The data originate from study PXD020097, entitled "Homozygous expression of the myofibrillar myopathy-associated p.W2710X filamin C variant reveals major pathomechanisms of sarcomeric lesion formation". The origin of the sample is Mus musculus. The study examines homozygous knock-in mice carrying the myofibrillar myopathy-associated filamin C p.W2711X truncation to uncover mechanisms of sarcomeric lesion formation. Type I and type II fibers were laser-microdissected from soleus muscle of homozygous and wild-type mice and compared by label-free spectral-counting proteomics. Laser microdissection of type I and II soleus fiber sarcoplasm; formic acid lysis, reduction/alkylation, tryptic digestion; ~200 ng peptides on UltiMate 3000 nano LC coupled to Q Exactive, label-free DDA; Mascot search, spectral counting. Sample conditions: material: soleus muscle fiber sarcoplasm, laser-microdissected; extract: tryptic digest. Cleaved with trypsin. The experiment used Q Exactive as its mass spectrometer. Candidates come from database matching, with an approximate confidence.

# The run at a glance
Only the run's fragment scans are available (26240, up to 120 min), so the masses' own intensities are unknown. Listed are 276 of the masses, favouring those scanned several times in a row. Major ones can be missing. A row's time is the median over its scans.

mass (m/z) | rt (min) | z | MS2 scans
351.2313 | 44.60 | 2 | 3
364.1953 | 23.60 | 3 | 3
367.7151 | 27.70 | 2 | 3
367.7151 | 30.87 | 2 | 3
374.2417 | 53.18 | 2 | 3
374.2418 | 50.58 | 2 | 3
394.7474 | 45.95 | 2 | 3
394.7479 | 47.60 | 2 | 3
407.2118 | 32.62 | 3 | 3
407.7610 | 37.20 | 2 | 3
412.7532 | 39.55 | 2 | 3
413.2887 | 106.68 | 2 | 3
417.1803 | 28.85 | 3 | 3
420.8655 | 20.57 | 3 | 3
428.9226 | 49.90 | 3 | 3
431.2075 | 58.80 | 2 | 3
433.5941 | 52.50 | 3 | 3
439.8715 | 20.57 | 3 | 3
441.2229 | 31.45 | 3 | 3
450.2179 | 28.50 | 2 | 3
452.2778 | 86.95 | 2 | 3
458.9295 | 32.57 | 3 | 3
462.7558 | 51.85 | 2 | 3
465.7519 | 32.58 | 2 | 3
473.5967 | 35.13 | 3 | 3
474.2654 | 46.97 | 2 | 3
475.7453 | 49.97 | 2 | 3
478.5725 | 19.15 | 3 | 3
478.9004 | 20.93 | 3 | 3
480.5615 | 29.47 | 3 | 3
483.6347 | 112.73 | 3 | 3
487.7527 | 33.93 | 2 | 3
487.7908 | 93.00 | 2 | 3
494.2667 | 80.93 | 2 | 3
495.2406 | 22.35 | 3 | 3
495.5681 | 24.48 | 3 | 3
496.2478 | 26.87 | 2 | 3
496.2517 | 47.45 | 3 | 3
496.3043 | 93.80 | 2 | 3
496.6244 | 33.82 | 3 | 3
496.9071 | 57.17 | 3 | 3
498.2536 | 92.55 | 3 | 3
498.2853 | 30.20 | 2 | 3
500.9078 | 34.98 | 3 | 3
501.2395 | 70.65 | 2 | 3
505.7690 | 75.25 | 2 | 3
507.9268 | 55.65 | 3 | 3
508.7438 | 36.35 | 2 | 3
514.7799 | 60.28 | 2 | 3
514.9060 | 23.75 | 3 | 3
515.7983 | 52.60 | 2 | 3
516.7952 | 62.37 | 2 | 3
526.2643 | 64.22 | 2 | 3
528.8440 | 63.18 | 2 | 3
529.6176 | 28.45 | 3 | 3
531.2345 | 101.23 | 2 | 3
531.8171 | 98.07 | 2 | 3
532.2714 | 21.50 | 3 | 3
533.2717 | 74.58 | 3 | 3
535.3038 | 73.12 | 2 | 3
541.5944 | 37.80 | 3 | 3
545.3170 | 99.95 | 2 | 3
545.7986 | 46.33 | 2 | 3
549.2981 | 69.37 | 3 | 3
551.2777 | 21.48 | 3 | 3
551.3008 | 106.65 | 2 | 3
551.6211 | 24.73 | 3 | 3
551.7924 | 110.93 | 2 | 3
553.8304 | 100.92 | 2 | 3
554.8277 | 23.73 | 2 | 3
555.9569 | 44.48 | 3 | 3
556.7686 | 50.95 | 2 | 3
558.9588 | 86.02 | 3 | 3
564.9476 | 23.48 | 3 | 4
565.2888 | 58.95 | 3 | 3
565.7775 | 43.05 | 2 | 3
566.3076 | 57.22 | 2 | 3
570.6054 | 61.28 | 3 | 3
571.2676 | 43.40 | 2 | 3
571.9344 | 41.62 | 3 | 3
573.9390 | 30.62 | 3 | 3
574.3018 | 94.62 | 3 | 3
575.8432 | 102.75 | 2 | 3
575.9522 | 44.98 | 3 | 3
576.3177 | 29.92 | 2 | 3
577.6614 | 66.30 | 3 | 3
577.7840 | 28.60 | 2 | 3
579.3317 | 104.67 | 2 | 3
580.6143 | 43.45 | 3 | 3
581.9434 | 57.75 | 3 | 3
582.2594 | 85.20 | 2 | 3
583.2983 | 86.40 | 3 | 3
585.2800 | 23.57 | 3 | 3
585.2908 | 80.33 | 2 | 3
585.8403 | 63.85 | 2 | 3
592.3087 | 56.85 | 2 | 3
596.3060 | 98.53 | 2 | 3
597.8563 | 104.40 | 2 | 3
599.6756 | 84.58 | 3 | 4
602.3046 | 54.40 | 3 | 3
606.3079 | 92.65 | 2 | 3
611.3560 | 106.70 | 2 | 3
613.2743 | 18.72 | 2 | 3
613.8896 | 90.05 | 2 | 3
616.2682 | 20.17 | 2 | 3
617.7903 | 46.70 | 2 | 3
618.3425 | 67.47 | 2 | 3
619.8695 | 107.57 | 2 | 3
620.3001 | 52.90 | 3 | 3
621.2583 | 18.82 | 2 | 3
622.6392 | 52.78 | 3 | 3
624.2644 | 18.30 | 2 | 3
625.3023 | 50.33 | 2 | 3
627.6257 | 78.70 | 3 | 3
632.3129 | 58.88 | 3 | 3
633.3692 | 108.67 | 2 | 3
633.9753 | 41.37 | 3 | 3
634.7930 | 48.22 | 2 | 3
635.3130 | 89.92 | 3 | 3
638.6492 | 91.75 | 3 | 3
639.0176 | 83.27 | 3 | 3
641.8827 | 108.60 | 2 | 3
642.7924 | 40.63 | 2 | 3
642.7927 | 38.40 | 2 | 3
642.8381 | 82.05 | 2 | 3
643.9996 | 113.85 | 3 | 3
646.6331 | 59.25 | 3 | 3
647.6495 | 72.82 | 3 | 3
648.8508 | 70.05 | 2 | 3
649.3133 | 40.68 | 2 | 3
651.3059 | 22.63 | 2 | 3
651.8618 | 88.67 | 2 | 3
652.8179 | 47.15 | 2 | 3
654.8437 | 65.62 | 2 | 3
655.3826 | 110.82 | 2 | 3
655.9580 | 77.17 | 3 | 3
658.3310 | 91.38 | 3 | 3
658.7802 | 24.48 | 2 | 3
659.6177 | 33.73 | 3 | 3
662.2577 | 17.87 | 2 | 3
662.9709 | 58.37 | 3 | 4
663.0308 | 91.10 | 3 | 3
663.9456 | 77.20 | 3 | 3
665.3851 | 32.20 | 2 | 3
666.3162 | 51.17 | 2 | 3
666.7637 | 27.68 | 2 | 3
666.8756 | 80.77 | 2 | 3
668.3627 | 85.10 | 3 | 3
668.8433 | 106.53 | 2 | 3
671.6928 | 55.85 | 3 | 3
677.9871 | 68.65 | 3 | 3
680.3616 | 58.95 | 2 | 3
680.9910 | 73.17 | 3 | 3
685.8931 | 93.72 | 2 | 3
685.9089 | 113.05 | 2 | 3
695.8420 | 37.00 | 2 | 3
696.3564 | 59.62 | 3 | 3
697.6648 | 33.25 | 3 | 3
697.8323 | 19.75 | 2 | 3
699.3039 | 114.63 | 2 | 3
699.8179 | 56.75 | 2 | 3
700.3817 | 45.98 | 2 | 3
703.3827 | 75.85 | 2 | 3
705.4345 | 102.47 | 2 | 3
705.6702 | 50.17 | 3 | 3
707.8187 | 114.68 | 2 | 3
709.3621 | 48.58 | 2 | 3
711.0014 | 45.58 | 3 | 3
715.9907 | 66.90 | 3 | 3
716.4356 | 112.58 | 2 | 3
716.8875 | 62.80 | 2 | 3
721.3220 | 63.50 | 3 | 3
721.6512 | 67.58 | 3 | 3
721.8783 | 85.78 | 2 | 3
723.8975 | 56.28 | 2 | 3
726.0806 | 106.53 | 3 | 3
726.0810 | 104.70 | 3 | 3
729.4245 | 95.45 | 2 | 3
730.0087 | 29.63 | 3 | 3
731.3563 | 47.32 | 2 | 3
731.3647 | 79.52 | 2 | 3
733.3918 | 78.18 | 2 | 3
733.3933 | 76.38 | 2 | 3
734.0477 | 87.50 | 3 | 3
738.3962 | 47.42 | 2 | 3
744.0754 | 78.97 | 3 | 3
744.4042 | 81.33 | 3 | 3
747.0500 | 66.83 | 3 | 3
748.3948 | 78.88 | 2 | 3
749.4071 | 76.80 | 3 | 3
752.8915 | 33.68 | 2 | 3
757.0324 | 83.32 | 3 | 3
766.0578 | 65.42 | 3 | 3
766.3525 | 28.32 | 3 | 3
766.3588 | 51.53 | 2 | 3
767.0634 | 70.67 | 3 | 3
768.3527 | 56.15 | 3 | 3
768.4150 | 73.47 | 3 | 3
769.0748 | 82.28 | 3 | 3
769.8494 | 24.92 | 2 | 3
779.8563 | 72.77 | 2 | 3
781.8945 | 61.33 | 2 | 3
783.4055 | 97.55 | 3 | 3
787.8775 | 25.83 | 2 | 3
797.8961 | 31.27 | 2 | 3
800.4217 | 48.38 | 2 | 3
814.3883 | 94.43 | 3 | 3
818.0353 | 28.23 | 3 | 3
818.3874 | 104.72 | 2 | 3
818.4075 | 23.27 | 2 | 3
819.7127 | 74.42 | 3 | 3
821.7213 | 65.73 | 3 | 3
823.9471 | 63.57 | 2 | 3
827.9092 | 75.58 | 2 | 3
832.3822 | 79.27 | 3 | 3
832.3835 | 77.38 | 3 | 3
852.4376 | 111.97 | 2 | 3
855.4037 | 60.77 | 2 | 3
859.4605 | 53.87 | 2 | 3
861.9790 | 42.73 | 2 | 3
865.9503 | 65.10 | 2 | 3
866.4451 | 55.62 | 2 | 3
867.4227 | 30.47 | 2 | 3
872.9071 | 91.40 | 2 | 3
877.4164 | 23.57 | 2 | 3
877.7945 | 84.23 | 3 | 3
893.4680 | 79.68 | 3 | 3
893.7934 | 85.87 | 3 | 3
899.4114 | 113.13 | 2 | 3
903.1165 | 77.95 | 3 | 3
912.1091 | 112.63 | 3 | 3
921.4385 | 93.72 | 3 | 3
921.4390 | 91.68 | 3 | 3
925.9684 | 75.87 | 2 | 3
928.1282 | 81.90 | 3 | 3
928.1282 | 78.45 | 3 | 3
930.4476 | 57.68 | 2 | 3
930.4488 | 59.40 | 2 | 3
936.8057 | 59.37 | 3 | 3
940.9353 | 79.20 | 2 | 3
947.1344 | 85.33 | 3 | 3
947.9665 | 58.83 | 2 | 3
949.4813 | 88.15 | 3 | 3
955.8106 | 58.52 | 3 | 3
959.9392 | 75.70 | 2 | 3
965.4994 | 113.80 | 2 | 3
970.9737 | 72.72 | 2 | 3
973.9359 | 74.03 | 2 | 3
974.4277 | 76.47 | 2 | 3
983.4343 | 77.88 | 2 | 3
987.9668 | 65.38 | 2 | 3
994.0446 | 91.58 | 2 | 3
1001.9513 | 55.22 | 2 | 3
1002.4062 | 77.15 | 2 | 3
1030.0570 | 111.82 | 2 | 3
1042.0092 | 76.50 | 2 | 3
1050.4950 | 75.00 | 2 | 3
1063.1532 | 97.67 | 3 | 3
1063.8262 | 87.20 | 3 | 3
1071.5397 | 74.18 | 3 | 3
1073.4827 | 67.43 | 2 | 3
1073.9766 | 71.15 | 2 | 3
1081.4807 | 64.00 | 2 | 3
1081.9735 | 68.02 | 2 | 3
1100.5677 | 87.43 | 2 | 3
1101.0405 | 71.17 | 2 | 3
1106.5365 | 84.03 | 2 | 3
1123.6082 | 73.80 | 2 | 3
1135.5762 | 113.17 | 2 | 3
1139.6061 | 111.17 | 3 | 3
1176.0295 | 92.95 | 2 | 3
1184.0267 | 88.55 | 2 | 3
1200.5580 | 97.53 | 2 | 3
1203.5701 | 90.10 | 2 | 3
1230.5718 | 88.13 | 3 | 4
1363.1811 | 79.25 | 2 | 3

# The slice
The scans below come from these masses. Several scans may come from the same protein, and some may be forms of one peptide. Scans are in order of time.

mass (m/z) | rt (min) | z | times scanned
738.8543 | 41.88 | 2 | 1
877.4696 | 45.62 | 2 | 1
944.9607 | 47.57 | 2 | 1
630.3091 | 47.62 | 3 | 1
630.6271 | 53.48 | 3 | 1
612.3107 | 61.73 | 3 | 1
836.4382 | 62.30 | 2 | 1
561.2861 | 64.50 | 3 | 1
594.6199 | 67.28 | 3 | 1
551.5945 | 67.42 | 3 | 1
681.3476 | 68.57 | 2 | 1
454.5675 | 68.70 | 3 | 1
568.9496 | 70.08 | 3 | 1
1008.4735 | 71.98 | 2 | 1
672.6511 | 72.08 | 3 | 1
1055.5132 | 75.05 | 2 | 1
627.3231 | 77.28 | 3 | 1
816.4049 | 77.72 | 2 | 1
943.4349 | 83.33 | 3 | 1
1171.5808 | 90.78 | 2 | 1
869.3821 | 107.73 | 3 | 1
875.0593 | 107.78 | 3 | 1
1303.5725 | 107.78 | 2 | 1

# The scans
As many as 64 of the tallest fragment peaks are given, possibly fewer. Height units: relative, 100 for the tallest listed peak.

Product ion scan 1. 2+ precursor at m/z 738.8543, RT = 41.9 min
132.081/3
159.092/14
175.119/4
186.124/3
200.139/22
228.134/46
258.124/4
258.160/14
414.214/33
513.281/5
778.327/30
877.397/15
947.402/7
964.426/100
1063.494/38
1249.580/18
Ion assignments: [(175.119, "y1 +R"), (778.327, "y6"), (877.397, "y7 +V"), (964.426, "y8 +S"), (1063.494, "y9 +V"), (1249.580, "y10 +W"), (228.134, "b2 +K[+27.9949]A"), (414.214, "b3 +W"), (513.281, "b4 +V"), (947.402, "y8-NH3"), (200.139, "a2"), (258.124, "internal-AW"), (159.092, "immonium W")]
Leading candidate: K[+27.9949]AWVSVTNNC[+57.0215]NR
Assignment confidence: 0.80
Also possible: [+27.9949]-KAWVSVTNNC[+57.0215]NR - 0.10
The site of the modification is ambiguous.
From: Titin (Ttn, A2ASS6)

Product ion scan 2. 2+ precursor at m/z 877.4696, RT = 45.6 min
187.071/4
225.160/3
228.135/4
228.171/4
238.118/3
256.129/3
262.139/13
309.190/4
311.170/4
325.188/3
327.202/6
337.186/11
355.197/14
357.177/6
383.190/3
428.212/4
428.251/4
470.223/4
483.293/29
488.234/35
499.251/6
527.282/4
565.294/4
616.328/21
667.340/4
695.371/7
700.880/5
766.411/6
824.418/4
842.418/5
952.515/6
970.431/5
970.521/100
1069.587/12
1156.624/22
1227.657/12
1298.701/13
Ion assignments: [(262.139, "y2 +DK"), (488.234, "y4 +PE"), (616.328, "y5 +K"), (970.521, "y9"), (1069.587, "y10 +V"), (1156.624, "y11 +S"), (1227.657, "y12 +A"), (1298.701, "y13 +A"), (327.202, "b4"), (527.282, "b6 +EA"), (470.223, "y4-H2O"), (952.515, "y9-H2O"), (309.190, "b4-H2O"), (667.340, "b8-H2O"), (766.411, "b9-H2O"), (187.071, "internal-GE"), (228.135, "internal-GLG"), (228.171, "internal-VK"), (238.118, "internal-PGT-H2O"), (256.129, "internal-PGT"), (337.186, "internal-KPE-H2O"), (355.197, "internal-KPE"), (357.177, "internal-GLGE"), (483.293, "internal-PGTVK")]
Leading candidate: VGLGEAASVPGTVKPEDK
Assignment confidence: 0.99
From: Titin (Ttn, A2ASS6)

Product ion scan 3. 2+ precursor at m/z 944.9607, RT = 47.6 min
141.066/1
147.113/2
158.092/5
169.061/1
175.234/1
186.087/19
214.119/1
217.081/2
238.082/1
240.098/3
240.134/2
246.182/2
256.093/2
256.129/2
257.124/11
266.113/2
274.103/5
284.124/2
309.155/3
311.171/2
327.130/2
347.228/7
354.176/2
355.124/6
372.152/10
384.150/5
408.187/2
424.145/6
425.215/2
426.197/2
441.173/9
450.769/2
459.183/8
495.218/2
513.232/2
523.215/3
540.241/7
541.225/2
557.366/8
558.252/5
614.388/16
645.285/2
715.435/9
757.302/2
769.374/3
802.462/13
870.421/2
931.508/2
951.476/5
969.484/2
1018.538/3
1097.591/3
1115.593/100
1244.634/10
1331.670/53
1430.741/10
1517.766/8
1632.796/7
Ion assignments: [(147.113, "y1 +K"), (246.182, "y2 +V"), (347.228, "y3 +T"), (557.366, "y5 +PI"), (614.388, "y6 +G"), (715.435, "y7 +T"), (802.462, "y8 +S"), (931.508, "y9 +E"), (1018.538, "y10 +S"), (1115.593, "y11 +P"), (1244.634, "y12 +E"), (1331.670, "y13 +S"), (1430.741, "y14 +V"), (1517.766, "y15 +S"), (1632.796, "y16 +D"), (186.087, "b2 +NA"), (257.124, "b3 +A"), (372.152, "b4 +D"), (459.183, "b5 +S"), (558.252, "b6 +V"), (645.285, "b7 +S"), (1097.591, "y11-H2O"), (169.061, "b2-NH3"), (240.098, "b3-NH3"), (355.124, "b4-NH3"), (441.173, "b5-H2O"), (540.241, "b6-H2O"), (541.225, "b6-NH3"), (757.302, "b8-NH3"), (158.092, "a2"), (217.081, "internal-SE"), (256.093, "internal-ADS-H2O"), (256.129, "internal-TGP"), (274.103, "internal-ADS")]
Leading candidate: NAADSVSEPSESTGPITVK
Assignment confidence: 0.99
From: Titin (Ttn, A2ASS6)

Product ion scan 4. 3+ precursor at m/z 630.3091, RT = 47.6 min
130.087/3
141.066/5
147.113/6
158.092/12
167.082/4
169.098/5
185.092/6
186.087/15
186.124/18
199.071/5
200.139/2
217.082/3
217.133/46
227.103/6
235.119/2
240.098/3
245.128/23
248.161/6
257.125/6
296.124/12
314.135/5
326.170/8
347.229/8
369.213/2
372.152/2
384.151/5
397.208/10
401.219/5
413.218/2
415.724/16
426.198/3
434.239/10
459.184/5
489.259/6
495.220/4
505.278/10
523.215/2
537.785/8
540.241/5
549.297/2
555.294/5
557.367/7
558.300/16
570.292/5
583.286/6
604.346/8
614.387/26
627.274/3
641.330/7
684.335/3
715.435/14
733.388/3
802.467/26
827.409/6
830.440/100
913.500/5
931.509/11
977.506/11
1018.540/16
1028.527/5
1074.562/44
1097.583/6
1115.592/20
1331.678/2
The same neutral mass as scan 3, at another charge and at about the same time. Recurring here: that scan's y5, y6, y7, y8, y9, y10, y11 and y13.
Ion assignments: [(147.113, "y1 +K"), (347.229, "y3 +TV"), (557.367, "y5 +PI"), (614.387, "y6 +G"), (715.435, "y7 +T"), (802.467, "y8 +S"), (931.509, "y9 +E"), (1018.540, "y10 +S"), (1115.592, "y11 +P"), (558.300, "y11 2+"), (1331.678, "y13 +SE"), (186.087, "b2 +NA"), (257.125, "b3 +A"), (372.152, "b4 +D"), (459.184, "b5 +S"), (130.087, "y1-NH3"), (913.500, "y9-H2O"), (1097.583, "y11-H2O"), (549.297, "y11-H2O 2+"), (240.098, "b3-NH3"), (540.241, "b6-H2O"), (627.274, "b7-H2O"), (158.092, "a2"), (296.124, "internal-SEP-H2O"), (314.135, "internal-SEP"), (369.213, "internal-TGPI")]
Leading candidate: NAADSVSEPSESTGPITVK
Assignment confidence: 0.99
From: Titin (Ttn, A2ASS6)
Apparently also in the isolation window: GKPFPEVAWTK, charge 2, m/z 630.34; its peaks: b2 186.124, y2 248.161, y3 434.239, y4 505.278, y5 604.346, y6 733.388, y7 830.440, y8 977.506, y9 1074.562

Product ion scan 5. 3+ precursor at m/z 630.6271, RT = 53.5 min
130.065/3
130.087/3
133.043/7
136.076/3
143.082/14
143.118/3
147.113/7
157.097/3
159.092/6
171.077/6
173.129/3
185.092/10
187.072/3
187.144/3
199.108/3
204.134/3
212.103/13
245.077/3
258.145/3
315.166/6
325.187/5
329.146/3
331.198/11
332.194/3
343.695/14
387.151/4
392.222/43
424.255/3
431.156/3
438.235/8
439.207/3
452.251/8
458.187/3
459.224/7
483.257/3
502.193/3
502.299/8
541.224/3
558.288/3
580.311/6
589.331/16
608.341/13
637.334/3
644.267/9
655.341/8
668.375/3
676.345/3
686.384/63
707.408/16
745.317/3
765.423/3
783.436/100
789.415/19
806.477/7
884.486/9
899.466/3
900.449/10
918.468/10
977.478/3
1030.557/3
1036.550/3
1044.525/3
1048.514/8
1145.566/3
Ion assignments: [(147.113, "y1 +K"), (204.134, "y2 +G"), (332.194, "y3 +Q"), (502.299, "y5 +GL"), (589.331, "y6 +S"), (686.384, "y7 +P"), (343.695, "y7 2+"), (783.436, "y8 +P"), (392.222, "y8 2+"), (884.486, "y9 +T"), (1044.525, "y10 +C[+57.0215]"), (1145.566, "y11 +T"), (143.082, "b2 +AA"), (329.146, "b4 +AD"), (458.187, "b5 +E"), (644.267, "b6 +W"), (745.317, "b7 +T"), (130.087, "y1-NH3"), (315.166, "y3-NH3"), (668.375, "y7-H2O"), (765.423, "y8-H2O"), (157.097, "internal-PS-CO"), (185.092, "internal-PS"), (187.072, "internal-AD"), (199.108, "internal-TP"), (245.077, "internal-DE"), (258.145, "internal-SGL"), (387.151, "internal-AADE"), (431.156, "internal-DEW"), (452.251, "internal-PPSGL"), (483.257, "internal-PSGLQ"), (502.193, "internal-ADEW"), (580.311, "internal-PPSGLQ"), (133.043, "immonium C(cam)"), (159.092, "immonium W")]
Leading candidate: AAADEWTTC[+57.0215]TPPSGLQGK
Assignment confidence: 0.99
From: Titin (Ttn, A2ASS6)

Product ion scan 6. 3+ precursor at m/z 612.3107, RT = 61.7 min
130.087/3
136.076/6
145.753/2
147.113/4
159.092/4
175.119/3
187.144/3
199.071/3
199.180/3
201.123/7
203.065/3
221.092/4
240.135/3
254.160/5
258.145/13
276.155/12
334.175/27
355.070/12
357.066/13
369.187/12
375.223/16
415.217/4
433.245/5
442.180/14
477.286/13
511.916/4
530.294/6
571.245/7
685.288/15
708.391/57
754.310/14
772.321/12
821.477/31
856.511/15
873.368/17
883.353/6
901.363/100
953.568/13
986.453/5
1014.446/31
Ion assignments: [(147.113, "y1 +K"), (276.155, "y2 +E"), (375.223, "y3 +V"), (708.391, "y6 +GYI"), (821.477, "y7 +I"), (254.160, "b2 +RP"), (369.187, "b3 +D"), (571.245, "b5 +SD"), (685.288, "b7 +GG"), (772.321, "b8 +S"), (901.363, "b9 +E"), (1014.446, "b10 +I"), (130.087, "y1-NH3"), (258.145, "y2-H2O"), (754.310, "b8-H2O"), (883.353, "b9-H2O"), (442.180, "b9-H2O 2+"), (873.368, "a9"), (986.453, "a10"), (203.065, "internal-DS"), (221.092, "internal-GY"), (334.175, "internal-IGY"), (433.245, "internal-GYIV"), (136.076, "immonium Y")]
Leading candidate: RPDSDGGSEIIGYIVEK
Assignment confidence: 0.99
From: Titin (Ttn, A2ASS6)

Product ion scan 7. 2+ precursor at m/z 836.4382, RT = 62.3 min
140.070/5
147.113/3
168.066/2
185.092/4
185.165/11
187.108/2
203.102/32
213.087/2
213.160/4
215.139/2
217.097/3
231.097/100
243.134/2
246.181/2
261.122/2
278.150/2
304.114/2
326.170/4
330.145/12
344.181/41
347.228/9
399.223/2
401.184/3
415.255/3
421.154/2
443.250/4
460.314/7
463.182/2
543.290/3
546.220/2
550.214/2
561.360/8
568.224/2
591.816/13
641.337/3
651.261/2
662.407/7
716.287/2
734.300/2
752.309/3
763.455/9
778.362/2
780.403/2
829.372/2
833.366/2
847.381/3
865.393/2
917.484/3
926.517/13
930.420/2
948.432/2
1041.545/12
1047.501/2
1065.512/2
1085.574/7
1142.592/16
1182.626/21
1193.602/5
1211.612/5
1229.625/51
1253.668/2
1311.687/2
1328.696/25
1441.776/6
Ion assignments: [(147.113, "y1 +K"), (246.181, "y2 +V"), (347.228, "y3 +T"), (460.314, "y4 +L"), (561.360, "y5 +T"), (662.407, "y6 +T"), (763.455, "y7 +T"), (926.517, "y8 +Y"), (1041.545, "y9 +D"), (1142.592, "y10 +T"), (1229.625, "y11 +S"), (1328.696, "y12 +V"), (1441.776, "y13 +I"), (231.097, "b2 +TE"), (344.181, "b3 +I"), (443.250, "b4 +V"), (1211.612, "y11-H2O"), (213.087, "b2-H2O"), (326.170, "b3-H2O"), (203.102, "a2"), (415.255, "a4"), (185.165, "internal-IV-CO"), (187.108, "internal-VS"), (213.160, "internal-IV"), (215.139, "internal-TL"), (243.134, "internal-EI"), (304.114, "internal-STD")]
Leading candidate: TEIVSTDYTTTLTVK
Assignment confidence: 0.99
From: Titin (Ttn, A2ASS6)

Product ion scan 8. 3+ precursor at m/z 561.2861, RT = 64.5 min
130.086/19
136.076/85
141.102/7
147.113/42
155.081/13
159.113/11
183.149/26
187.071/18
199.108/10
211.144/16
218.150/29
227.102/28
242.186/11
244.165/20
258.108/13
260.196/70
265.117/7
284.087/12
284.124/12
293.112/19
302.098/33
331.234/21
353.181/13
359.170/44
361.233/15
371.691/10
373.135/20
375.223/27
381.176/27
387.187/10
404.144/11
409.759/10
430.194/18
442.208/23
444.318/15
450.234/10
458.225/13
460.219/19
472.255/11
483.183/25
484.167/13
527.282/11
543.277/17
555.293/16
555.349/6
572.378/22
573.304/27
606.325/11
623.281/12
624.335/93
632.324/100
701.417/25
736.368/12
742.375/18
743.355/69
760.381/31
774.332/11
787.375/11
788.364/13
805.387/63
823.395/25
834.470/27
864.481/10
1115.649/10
Ion assignments: [(147.113, "y1 +K"), (260.196, "y2 +L"), (375.223, "y3 +D"), (632.324, "y6 +AGE"), (760.381, "y7 +Q"), (211.144, "b2 +LP"), (472.255, "b4 +FN"), (573.304, "b5 +T"), (736.368, "b6 +Y"), (823.395, "b7 +S"), (130.086, "y1-NH3"), (242.186, "y2-H2O"), (543.277, "y5-H2O"), (742.375, "y7-H2O"), (743.355, "y7-NH3"), (371.691, "y7-H2O 2+"), (805.387, "b7-H2O"), (183.149, "a2"), (187.071, "internal-GE"), (258.108, "internal-AGE"), (265.117, "internal-TY"), (284.087, "internal-GED-H2O"), (302.098, "internal-GED"), (359.170, "internal-PFN"), (373.135, "internal-AGED"), (460.219, "internal-PFNT"), (623.281, "internal-PFNTY"), (136.076, "immonium Y")]
Leading candidate: LPFNTYSVQAGEDLK
Assignment confidence: 0.99
From: Titin (Ttn, A2ASS6)

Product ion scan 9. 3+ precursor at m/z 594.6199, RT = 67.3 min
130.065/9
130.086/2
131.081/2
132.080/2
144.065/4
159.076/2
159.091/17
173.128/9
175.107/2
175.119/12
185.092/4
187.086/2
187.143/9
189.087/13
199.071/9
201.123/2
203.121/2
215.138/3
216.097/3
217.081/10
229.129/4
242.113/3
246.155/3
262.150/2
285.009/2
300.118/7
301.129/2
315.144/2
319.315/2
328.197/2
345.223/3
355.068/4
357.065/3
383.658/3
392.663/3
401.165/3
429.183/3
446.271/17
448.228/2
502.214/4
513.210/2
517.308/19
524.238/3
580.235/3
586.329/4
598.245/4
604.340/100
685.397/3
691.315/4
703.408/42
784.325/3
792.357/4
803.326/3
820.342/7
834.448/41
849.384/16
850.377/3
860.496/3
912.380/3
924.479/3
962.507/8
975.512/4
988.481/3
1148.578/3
Ion assignments: [(175.119, "y1 +R"), (246.155, "y2 +A"), (345.223, "y3 +V"), (446.271, "y4 +T"), (517.308, "y5 +A"), (604.340, "y6 +S"), (703.408, "y7 +V"), (834.448, "y8 +M"), (962.507, "y9 +Q"), (1148.578, "y10 +W"), (217.081, "b2 +DT"), (820.342, "b7"), (229.129, "y2-NH3"), (328.197, "y3-NH3"), (586.329, "y6-H2O"), (685.397, "y7-H2O"), (199.071, "b2-H2O"), (300.118, "b3-H2O"), (401.165, "b4-H2O"), (502.214, "b5-H2O"), (189.087, "a2"), (131.081, "internal-SA-CO"), (159.076, "internal-SA"), (173.128, "internal-TV-CO"), (201.123, "internal-TV"), (216.097, "internal-TN"), (301.129, "internal-NW"), (315.144, "internal-WQ"), (159.091, "immonium W")]
Leading candidate: DTTTTNWQMVSATVAR
Assignment confidence: 0.99
From: Titin (Ttn, A2ASS6)

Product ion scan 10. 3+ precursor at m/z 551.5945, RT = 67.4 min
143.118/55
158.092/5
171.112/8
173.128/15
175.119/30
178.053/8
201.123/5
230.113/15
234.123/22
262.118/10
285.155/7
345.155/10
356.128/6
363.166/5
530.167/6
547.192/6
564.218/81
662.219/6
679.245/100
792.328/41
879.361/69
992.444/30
Ion assignments: [(175.119, "y1 +R"), (564.218, "y4 +NC[+57.0215]D"), (679.245, "y5 +D"), (792.328, "y6 +I"), (879.361, "y7 +S"), (992.444, "y8 +L"), (171.112, "b2 +GI"), (285.155, "b3 +N"), (158.092, "y1-NH3"), (547.192, "y4-NH3"), (662.219, "y5-NH3"), (143.118, "a2"), (173.128, "internal-LS-CO"), (201.123, "internal-LS"), (230.113, "internal-TQ"), (234.123, "internal-NF-CO"), (262.118, "internal-NF"), (345.155, "internal-NFT-H2O"), (363.166, "internal-NFT")]
Leading candidate: GINFTQLSIDNC[+57.0215]DR
Assignment confidence: 0.99
From: Titin (Ttn, A2ASS6)

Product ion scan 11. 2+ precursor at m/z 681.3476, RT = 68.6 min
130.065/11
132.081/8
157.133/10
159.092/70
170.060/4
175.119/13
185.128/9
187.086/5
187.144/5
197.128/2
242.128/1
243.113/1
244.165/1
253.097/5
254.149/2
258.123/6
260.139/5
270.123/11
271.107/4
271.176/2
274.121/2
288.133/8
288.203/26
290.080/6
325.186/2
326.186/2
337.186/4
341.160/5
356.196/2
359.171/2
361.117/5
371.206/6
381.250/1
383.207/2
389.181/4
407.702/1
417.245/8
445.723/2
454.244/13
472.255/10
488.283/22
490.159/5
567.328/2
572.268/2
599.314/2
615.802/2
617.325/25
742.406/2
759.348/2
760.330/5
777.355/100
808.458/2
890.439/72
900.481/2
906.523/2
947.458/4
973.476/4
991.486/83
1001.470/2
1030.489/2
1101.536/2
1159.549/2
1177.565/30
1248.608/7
Ion assignments: [(175.119, "y1 +R"), (288.203, "y2 +L"), (417.245, "y3 +E"), (488.283, "y4 +A"), (617.325, "y5 +E"), (777.355, "y6 +C[+57.0215]"), (389.181, "y6 2+"), (890.439, "y7 +I"), (445.723, "y7 2+"), (991.486, "y8 +T"), (1177.565, "y9 +W"), (1248.608, "y10 +A"), (185.128, "b2 +LA"), (371.206, "b3 +W"), (472.255, "b4 +T"), (271.176, "y2-NH3"), (599.314, "y5-H2O"), (759.348, "y6-H2O"), (760.330, "y6-NH3"), (973.476, "y8-H2O"), (1159.549, "y9-H2O"), (615.802, "y10-H2O 2+"), (454.244, "b4-H2O"), (567.328, "b5-H2O"), (157.133, "a2"), (258.123, "internal-AW"), (260.139, "internal-WT-CO"), (270.123, "internal-WT-H2O"), (274.121, "internal-IC[+57.0215]"), (288.133, "internal-WT"), (290.080, "internal-C[+57.0215]E"), (341.160, "internal-AWT-H2O"), (359.171, "internal-AWT"), (361.117, "internal-C[+57.0215]EA"), (490.159, "internal-C[+57.0215]EAE"), (159.092, "immonium W")]
Leading candidate: LAWTIC[+57.0215]EAELR
Assignment confidence: 0.99
From: Titin (Ttn, A2ASS6)

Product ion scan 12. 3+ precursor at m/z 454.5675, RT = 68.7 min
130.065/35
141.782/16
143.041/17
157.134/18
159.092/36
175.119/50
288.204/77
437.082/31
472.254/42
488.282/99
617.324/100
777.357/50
The same neutral mass as scan 11, at another charge and at about the same time. The peaks in common include scan 11's b4, y1, y2, y4, y5 and y6.
Ion assignments: [(175.119, "y1 +R"), (288.204, "y2 +L"), (488.282, "y4 +AE"), (617.324, "y5 +E"), (777.357, "y6 +C[+57.0215]"), (472.254, "b4"), (157.134, "a2"), (159.092, "immonium W")]
Leading candidate: LAWTIC[+57.0215]EAELR
Assignment confidence: 0.99
From: Titin (Ttn, A2ASS6)

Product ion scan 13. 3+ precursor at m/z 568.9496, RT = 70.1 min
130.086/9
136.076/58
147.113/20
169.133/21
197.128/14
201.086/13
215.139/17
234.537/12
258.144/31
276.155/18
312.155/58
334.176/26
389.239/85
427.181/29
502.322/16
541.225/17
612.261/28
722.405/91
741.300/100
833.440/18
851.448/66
Ion assignments: [(147.113, "y1 +K"), (276.155, "y2 +E"), (389.239, "y3 +L"), (502.322, "y4 +I"), (722.405, "y6 +GY"), (851.448, "y7 +E"), (197.128, "b2 +PV"), (312.155, "b3 +D"), (427.181, "b4 +D"), (541.225, "b6 +GG"), (612.261, "b7 +A"), (741.300, "b8 +E"), (130.086, "y1-NH3"), (258.144, "y2-H2O"), (833.440, "y7-H2O"), (169.133, "a2"), (201.086, "internal-AE"), (334.176, "internal-GYI"), (136.076, "immonium Y")]
Leading candidate: PVDDGGAEIEGYILEK
Assignment confidence: 0.99
From: Titin (Ttn, A2ASS6)

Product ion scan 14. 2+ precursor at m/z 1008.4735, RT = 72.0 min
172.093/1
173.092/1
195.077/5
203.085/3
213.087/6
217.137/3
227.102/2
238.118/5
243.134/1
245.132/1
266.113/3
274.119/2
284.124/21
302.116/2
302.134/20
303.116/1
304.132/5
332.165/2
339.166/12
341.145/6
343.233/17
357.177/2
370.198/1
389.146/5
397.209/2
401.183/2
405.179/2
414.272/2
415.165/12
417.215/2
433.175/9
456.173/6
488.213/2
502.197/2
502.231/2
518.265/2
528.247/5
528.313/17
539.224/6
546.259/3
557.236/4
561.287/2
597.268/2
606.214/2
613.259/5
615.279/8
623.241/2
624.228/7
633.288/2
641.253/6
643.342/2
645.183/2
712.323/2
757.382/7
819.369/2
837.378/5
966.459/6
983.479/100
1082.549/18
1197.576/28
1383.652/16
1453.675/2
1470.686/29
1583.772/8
Ion assignments: [(343.233, "y3 +PVK"), (414.272, "y4 +A"), (528.313, "y6 +GG"), (643.342, "y7 +D"), (757.382, "y8 +N"), (983.479, "y10 +PE"), (1082.549, "y11 +V"), (1197.576, "y12 +D"), (1383.652, "y13 +W"), (1470.686, "y14 +S"), (1583.772, "y15 +L"), (302.134, "b3 +ETA"), (433.175, "b4 +M"), (546.259, "b5 +L"), (633.288, "b6 +S"), (819.369, "b7 +W"), (966.459, "y10-NH3"), (213.087, "b2-H2O"), (284.124, "b3-H2O"), (415.165, "b4-H2O"), (528.247, "b5-H2O"), (615.279, "b6-H2O"), (405.179, "a4"), (518.265, "a5"), (173.092, "internal-TA"), (203.085, "internal-AM"), (217.137, "internal-ML-CO"), (227.102, "internal-PE"), (245.132, "internal-ML"), (274.119, "internal-SW"), (302.116, "internal-WD"), (304.132, "internal-TAM"), (332.165, "internal-MLS"), (341.145, "internal-PEN"), (389.146, "internal-SWD"), (401.183, "internal-WDV"), (417.215, "internal-TAML"), (456.173, "internal-PEND"), (488.213, "internal-SWDV"), (502.231, "internal-LSWD")]
Leading candidate: ETAMLSWDVPENDGGAPVK
Assignment confidence: 0.99
From: Titin (Ttn, A2ASS6)

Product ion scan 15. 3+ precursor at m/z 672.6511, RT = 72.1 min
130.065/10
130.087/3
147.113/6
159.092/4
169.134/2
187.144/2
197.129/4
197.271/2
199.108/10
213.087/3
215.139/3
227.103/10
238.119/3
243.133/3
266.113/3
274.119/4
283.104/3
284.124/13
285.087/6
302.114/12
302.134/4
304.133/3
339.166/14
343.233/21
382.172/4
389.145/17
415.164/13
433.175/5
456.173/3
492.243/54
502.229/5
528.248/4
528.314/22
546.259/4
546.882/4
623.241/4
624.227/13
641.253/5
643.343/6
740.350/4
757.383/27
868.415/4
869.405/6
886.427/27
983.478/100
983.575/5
Same neutral mass as scan 14, at another charge and at about the same time. Shared peaks include that scan's b3, b4, b5, y3, y6, y7, y8 and y10.
Ion assignments: [(147.113, "y1 +K"), (343.233, "y3 +PV"), (528.314, "y6 +GGA"), (643.343, "y7 +D"), (757.383, "y8 +N"), (886.427, "y9 +E"), (983.478, "y10 +P"), (492.243, "y10 2+"), (302.134, "b3 +ETA"), (433.175, "b4 +M"), (546.259, "b5 +L"), (130.087, "y1-NH3"), (740.350, "y8-NH3"), (868.415, "y9-H2O"), (869.405, "y9-NH3"), (213.087, "b2-H2O"), (284.124, "b3-H2O"), (415.164, "b4-H2O"), (528.248, "b5-H2O"), (169.134, "internal-VP-CO"), (197.129, "internal-VP"), (199.108, "internal-PE-CO"), (227.103, "internal-PE"), (274.119, "internal-SW"), (302.114, "internal-WD"), (304.133, "internal-TAM"), (389.145, "internal-SWD"), (456.173, "internal-PEND"), (502.229, "internal-LSWD"), (159.092, "immonium W")]
Leading candidate: ETAMLSWDVPENDGGAPVK
Assignment confidence: 0.99
From: Titin (Ttn, A2ASS6)

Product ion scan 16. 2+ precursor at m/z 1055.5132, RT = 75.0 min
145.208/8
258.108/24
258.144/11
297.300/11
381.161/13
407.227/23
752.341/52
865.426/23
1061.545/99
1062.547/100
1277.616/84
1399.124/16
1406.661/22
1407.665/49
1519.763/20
Ion assignments: [(407.227, "y3 +PYK"), (752.341, "y6 +AC[+57.0215]N"), (865.426, "y7 +I"), (1061.545, "y9 +PV"), (1277.616, "y11 +SE"), (1406.661, "y12 +E"), (1519.763, "y13 +L"), (258.108, "internal-GEA"), (1062.547, "y9 13C")]
Leading candidate: YGIGEALESEPVIAC[+57.0215]NPYK
Assignment confidence: 0.90
From: Titin (Ttn, A2ASS6)

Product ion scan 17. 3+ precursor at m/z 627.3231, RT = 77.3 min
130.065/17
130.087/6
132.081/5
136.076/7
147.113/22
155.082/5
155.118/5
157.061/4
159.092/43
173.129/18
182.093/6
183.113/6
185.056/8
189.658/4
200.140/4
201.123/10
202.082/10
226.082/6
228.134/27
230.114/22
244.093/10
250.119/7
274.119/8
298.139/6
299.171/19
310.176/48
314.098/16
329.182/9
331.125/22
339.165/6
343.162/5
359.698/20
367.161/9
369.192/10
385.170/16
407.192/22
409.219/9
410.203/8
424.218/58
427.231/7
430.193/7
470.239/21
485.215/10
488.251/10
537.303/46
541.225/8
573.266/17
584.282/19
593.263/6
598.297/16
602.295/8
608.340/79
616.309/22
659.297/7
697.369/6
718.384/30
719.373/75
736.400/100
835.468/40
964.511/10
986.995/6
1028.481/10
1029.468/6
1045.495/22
Ion assignments: [(147.113, "y1 +K"), (310.176, "y2 +Y"), (424.218, "y3 +N"), (537.303, "y4 +L"), (608.340, "y5 +A"), (736.400, "y6 +Q"), (835.468, "y7 +V"), (964.511, "y8 +E"), (201.123, "b2 +LS"), (488.251, "b4 +WT"), (616.309, "b5 +Q"), (1045.495, "b9"), (130.087, "y1-NH3"), (407.192, "y3-NH3"), (719.373, "y6-NH3"), (183.113, "b2-H2O"), (369.192, "b3-H2O"), (470.239, "b4-H2O"), (598.297, "b5-H2O"), (697.369, "b6-H2O"), (173.129, "a2"), (200.140, "internal-QV-CO"), (202.082, "internal-SN"), (226.082, "internal-NE-H2O"), (228.134, "internal-QV"), (230.114, "internal-TQ"), (244.093, "internal-NE"), (274.119, "internal-SW"), (299.171, "internal-VQA"), (329.182, "internal-TQV"), (331.125, "internal-SNE"), (343.162, "internal-NEV"), (427.231, "internal-QALN"), (430.193, "internal-VSNE"), (136.076, "immonium Y"), (159.092, "immonium W")]
Leading candidate: LSWTQVSNEVQALNYK
Assignment confidence: 0.99
From: Titin (Ttn, A2ASS6)

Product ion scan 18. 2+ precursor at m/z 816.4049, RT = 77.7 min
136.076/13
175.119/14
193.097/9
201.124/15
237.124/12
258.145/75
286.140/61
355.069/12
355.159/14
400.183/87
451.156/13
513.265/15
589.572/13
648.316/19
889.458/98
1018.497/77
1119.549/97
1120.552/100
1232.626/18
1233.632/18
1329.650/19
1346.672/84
Ion assignments: [(175.119, "y1 +R"), (648.316, "y4 +YYF"), (889.458, "y7 +GAI"), (1018.497, "y8 +E"), (1119.549, "y9 +T"), (1232.626, "y10 +L"), (1346.672, "y11 +N"), (286.140, "b2 +[+57.0215]-VE"), (400.183, "b3 +N"), (513.265, "b4 +L"), (1329.650, "y11-NH3"), (258.145, "a2"), (136.076, "immonium Y"), (1120.552, "y9 13C"), (1233.632, "y10 13C")]
Leading candidate: [+57.0215]-VENLTEGAIYYFR
Assignment confidence: 0.50
Also possible: VE[+57.0215]NLTEGAIYYFR - 0.20
The site of the modification is ambiguous.
From: Titin (Ttn, A2ASS6), if the peptide is right

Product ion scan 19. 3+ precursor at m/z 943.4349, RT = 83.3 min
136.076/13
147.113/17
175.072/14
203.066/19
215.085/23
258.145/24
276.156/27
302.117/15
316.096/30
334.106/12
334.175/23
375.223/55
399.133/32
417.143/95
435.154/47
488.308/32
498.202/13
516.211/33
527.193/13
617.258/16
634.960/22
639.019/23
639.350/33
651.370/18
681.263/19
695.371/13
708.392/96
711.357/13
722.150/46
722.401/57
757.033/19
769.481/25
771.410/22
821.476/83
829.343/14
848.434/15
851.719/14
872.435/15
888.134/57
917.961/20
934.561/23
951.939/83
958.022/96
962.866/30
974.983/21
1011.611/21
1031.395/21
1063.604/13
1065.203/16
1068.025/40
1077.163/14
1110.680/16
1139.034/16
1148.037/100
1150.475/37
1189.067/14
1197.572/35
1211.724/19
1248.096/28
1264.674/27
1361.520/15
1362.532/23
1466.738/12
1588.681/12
Against scan 6, the neutral mass is about 993.37 Da heavier. The peaks in common include scan 6's y1, y2, y3, y6 and y7.
Ion assignments: [(147.113, "y1 +K"), (276.156, "y2 +E"), (375.223, "y3 +V"), (488.308, "y4 +I"), (651.370, "y5 +Y"), (708.392, "y6 +G"), (821.476, "y7 +I"), (934.561, "y8 +I"), (1063.604, "y9 +E"), (1264.674, "y12 +GGS"), (1466.738, "y14 +SD"), (917.961, "y17 2+ +RPD"), (974.983, "y18 2+ +N"), (1068.025, "y19 2+ +W"), (1148.037, "y20 2+ +C[+57.0215]"), (1197.572, "y21 2+ +V"), (1248.096, "y22 2+ +T"), (203.066, "b2 +DS"), (334.106, "b3 +M"), (435.154, "b4 +T"), (1150.475, "b9"), (258.145, "y2-H2O"), (1139.034, "y20-H2O 2+"), (1189.067, "y21-NH3 2+"), (316.096, "b3-H2O"), (417.143, "b4-H2O"), (516.211, "b5-H2O"), (175.072, "a2"), (334.175, "internal-IGY"), (617.258, "internal-C[+57.0215]WNR"), (136.076, "immonium Y")]
Leading candidate: DSMTVC[+57.0215]WNRPDSDGGSEIIGYIVEK
Assignment confidence: 0.99
From: Titin (Ttn, A2ASS6)

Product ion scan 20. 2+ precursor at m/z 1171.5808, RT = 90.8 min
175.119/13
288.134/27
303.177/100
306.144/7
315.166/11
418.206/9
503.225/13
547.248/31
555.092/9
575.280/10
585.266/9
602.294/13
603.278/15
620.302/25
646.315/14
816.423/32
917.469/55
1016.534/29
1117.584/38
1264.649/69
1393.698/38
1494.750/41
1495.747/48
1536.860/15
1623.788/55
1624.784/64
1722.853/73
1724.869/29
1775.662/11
Ion assignments: [(175.119, "y1 +R"), (303.177, "y2 +Q"), (418.206, "y3 +D"), (547.248, "y4 +E"), (646.315, "y5 +V"), (816.423, "y7 +GL"), (917.469, "y8 +T"), (1016.534, "y9 +V"), (1117.584, "y10 +T"), (1264.649, "y11 +F"), (1393.698, "y12 +E"), (1494.750, "y13 +T"), (1623.788, "y14 +E"), (1722.853, "y15 +V"), (306.144, "b3 +ASF"), (620.302, "b6 +TNV"), (288.134, "b3-H2O"), (503.225, "b5-H2O"), (602.294, "b6-H2O"), (603.278, "b6-NH3"), (315.166, "internal-TNV"), (1495.747, "y13 13C"), (1624.784, "y14 13C")]
Leading candidate: ASFTNVVETEFTVTGLVEDQR
Assignment confidence: 0.99
From: Titin (Ttn, A2ASS6)

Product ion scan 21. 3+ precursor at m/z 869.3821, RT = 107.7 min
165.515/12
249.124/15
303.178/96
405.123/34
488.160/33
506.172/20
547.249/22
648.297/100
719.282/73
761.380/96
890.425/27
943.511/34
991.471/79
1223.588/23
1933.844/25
Ion assignments: [(303.178, "y2 +QR"), (547.249, "y4 +ED"), (648.297, "y5 +T"), (761.380, "y6 +L"), (890.425, "y7 +E"), (991.471, "y8 +T"), (405.123, "b3 +C[+57.0215]N[-17.0265]F"), (506.172, "b4 +T"), (719.282, "b6 +NV"), (488.160, "b4-H2O"), (249.124, "internal-FT")]
Leading candidate: C[+57.0215]N[-17.0265]FTNVQETYFEVTELTEDQR
Assignment confidence: 0.35
From: Titin (Ttn, A2ASS6), if the peptide is right

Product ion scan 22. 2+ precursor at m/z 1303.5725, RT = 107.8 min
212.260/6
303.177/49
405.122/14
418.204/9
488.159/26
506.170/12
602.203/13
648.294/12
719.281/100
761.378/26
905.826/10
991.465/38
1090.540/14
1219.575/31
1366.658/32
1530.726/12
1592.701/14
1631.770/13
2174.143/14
Ion assignments: [(303.177, "y2 +QR"), (418.204, "y3 +D"), (648.294, "y5 +TE"), (761.378, "y6 +L"), (991.465, "y8 +TE"), (1090.540, "y9 +V"), (1219.575, "y10 +E"), (1366.658, "y11 +F"), (405.122, "b3 +C[+57.0215]N[-17.0265]F"), (506.170, "b4 +T"), (719.281, "b6 +NV"), (488.159, "b4-H2O"), (602.203, "b5-H2O")]
Leading candidate: C[+57.0215]N[-17.0265]FTNVQETYFEVTELTEDQR
Assignment confidence: 0.70
From: Titin (Ttn, A2ASS6), if the peptide is right

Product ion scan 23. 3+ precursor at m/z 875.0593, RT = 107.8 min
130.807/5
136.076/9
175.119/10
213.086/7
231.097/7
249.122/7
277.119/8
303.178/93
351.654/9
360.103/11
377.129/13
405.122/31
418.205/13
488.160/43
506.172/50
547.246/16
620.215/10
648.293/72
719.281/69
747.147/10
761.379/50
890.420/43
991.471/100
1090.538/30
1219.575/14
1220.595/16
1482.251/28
Ion assignments: [(175.119, "y1 +R"), (303.178, "y2 +Q"), (418.205, "y3 +D"), (547.246, "y4 +E"), (648.293, "y5 +T"), (761.379, "y6 +L"), (890.420, "y7 +E"), (991.471, "y8 +T"), (1090.538, "y9 +V"), (1219.575, "y10 +E"), (405.122, "b3-NH3"), (506.172, "b4-NH3"), (620.215, "b5-NH3"), (719.281, "b6-NH3"), (213.086, "internal-ET-H2O"), (231.097, "internal-ET"), (249.122, "internal-FT"), (277.119, "internal-FE"), (136.076, "immonium Y")]
Leading candidate: C[+57.0215]NFTNVQETYFEVTELTEDQR
Assignment confidence: 0.99
From: Titin (Ttn, A2ASS6)

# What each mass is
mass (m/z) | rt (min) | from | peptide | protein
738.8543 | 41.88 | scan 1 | K[+27.9949]AWVSVTNNC[+57.0215]NR (site uncertain) | Ttn
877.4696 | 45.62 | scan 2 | VGLGEAASVPGTVKPEDK | Ttn
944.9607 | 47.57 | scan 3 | NAADSVSEPSESTGPITVK | Ttn
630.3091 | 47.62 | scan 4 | NAADSVSEPSESTGPITVK | Ttn
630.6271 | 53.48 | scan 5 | AAADEWTTC[+57.0215]TPPSGLQGK | Ttn
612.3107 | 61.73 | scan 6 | RPDSDGGSEIIGYIVEK | Ttn
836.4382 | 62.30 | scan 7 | TEIVSTDYTTTLTVK | Ttn
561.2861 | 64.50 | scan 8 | LPFNTYSVQAGEDLK | Ttn
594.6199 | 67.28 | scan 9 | DTTTTNWQMVSATVAR | Ttn
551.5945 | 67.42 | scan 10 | GINFTQLSIDNC[+57.0215]DR | Ttn
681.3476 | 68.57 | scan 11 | LAWTIC[+57.0215]EAELR | Ttn
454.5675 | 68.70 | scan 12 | LAWTIC[+57.0215]EAELR | Ttn
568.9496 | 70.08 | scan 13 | PVDDGGAEIEGYILEK | Ttn
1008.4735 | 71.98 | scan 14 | ETAMLSWDVPENDGGAPVK | Ttn
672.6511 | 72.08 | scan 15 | ETAMLSWDVPENDGGAPVK | Ttn
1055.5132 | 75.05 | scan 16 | YGIGEALESEPVIAC[+57.0215]NPYK | Ttn
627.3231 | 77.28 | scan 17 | LSWTQVSNEVQALNYK | Ttn
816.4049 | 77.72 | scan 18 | [+57.0215]-VENLTEGAIYYFR (only a guess) | Ttn, if the peptide is right
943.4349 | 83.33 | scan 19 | DSMTVC[+57.0215]WNRPDSDGGSEIIGYIVEK | Ttn
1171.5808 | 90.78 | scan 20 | ASFTNVVETEFTVTGLVEDQR | Ttn
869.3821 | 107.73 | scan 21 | C[+57.0215]N[-17.0265]FTNVQETYFEVTELTEDQR (only a guess) | Ttn, if the peptide is right
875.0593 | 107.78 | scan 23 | C[+57.0215]NFTNVQETYFEVTELTEDQR | Ttn
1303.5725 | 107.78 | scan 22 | C[+57.0215]N[-17.0265]FTNVQETYFEVTELTEDQR (uncertain) | Ttn, if the peptide is right

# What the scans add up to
- Scans 1, 2, 3, 4, 5, 6, 7, 8, 9, 10, 11, 12, 13, 14, 15, 16, 17, 19, 20 and 23: 17 peptides of Titin (Ttn, A2ASS6). These scans cover residues 25622-25646, 25790-25807, 25863-25876, 26105-26119, 26235-26250, 26441-26461, 26636-26651, 26671-26689, 26714-26729, 26833-26850, 27523-27543, 27552-27570, 27625-27639, 27717-27727, 28081-28099 and 28111-28122 of its 35213 residues. Scans 18, 21 and 22 may belong here too.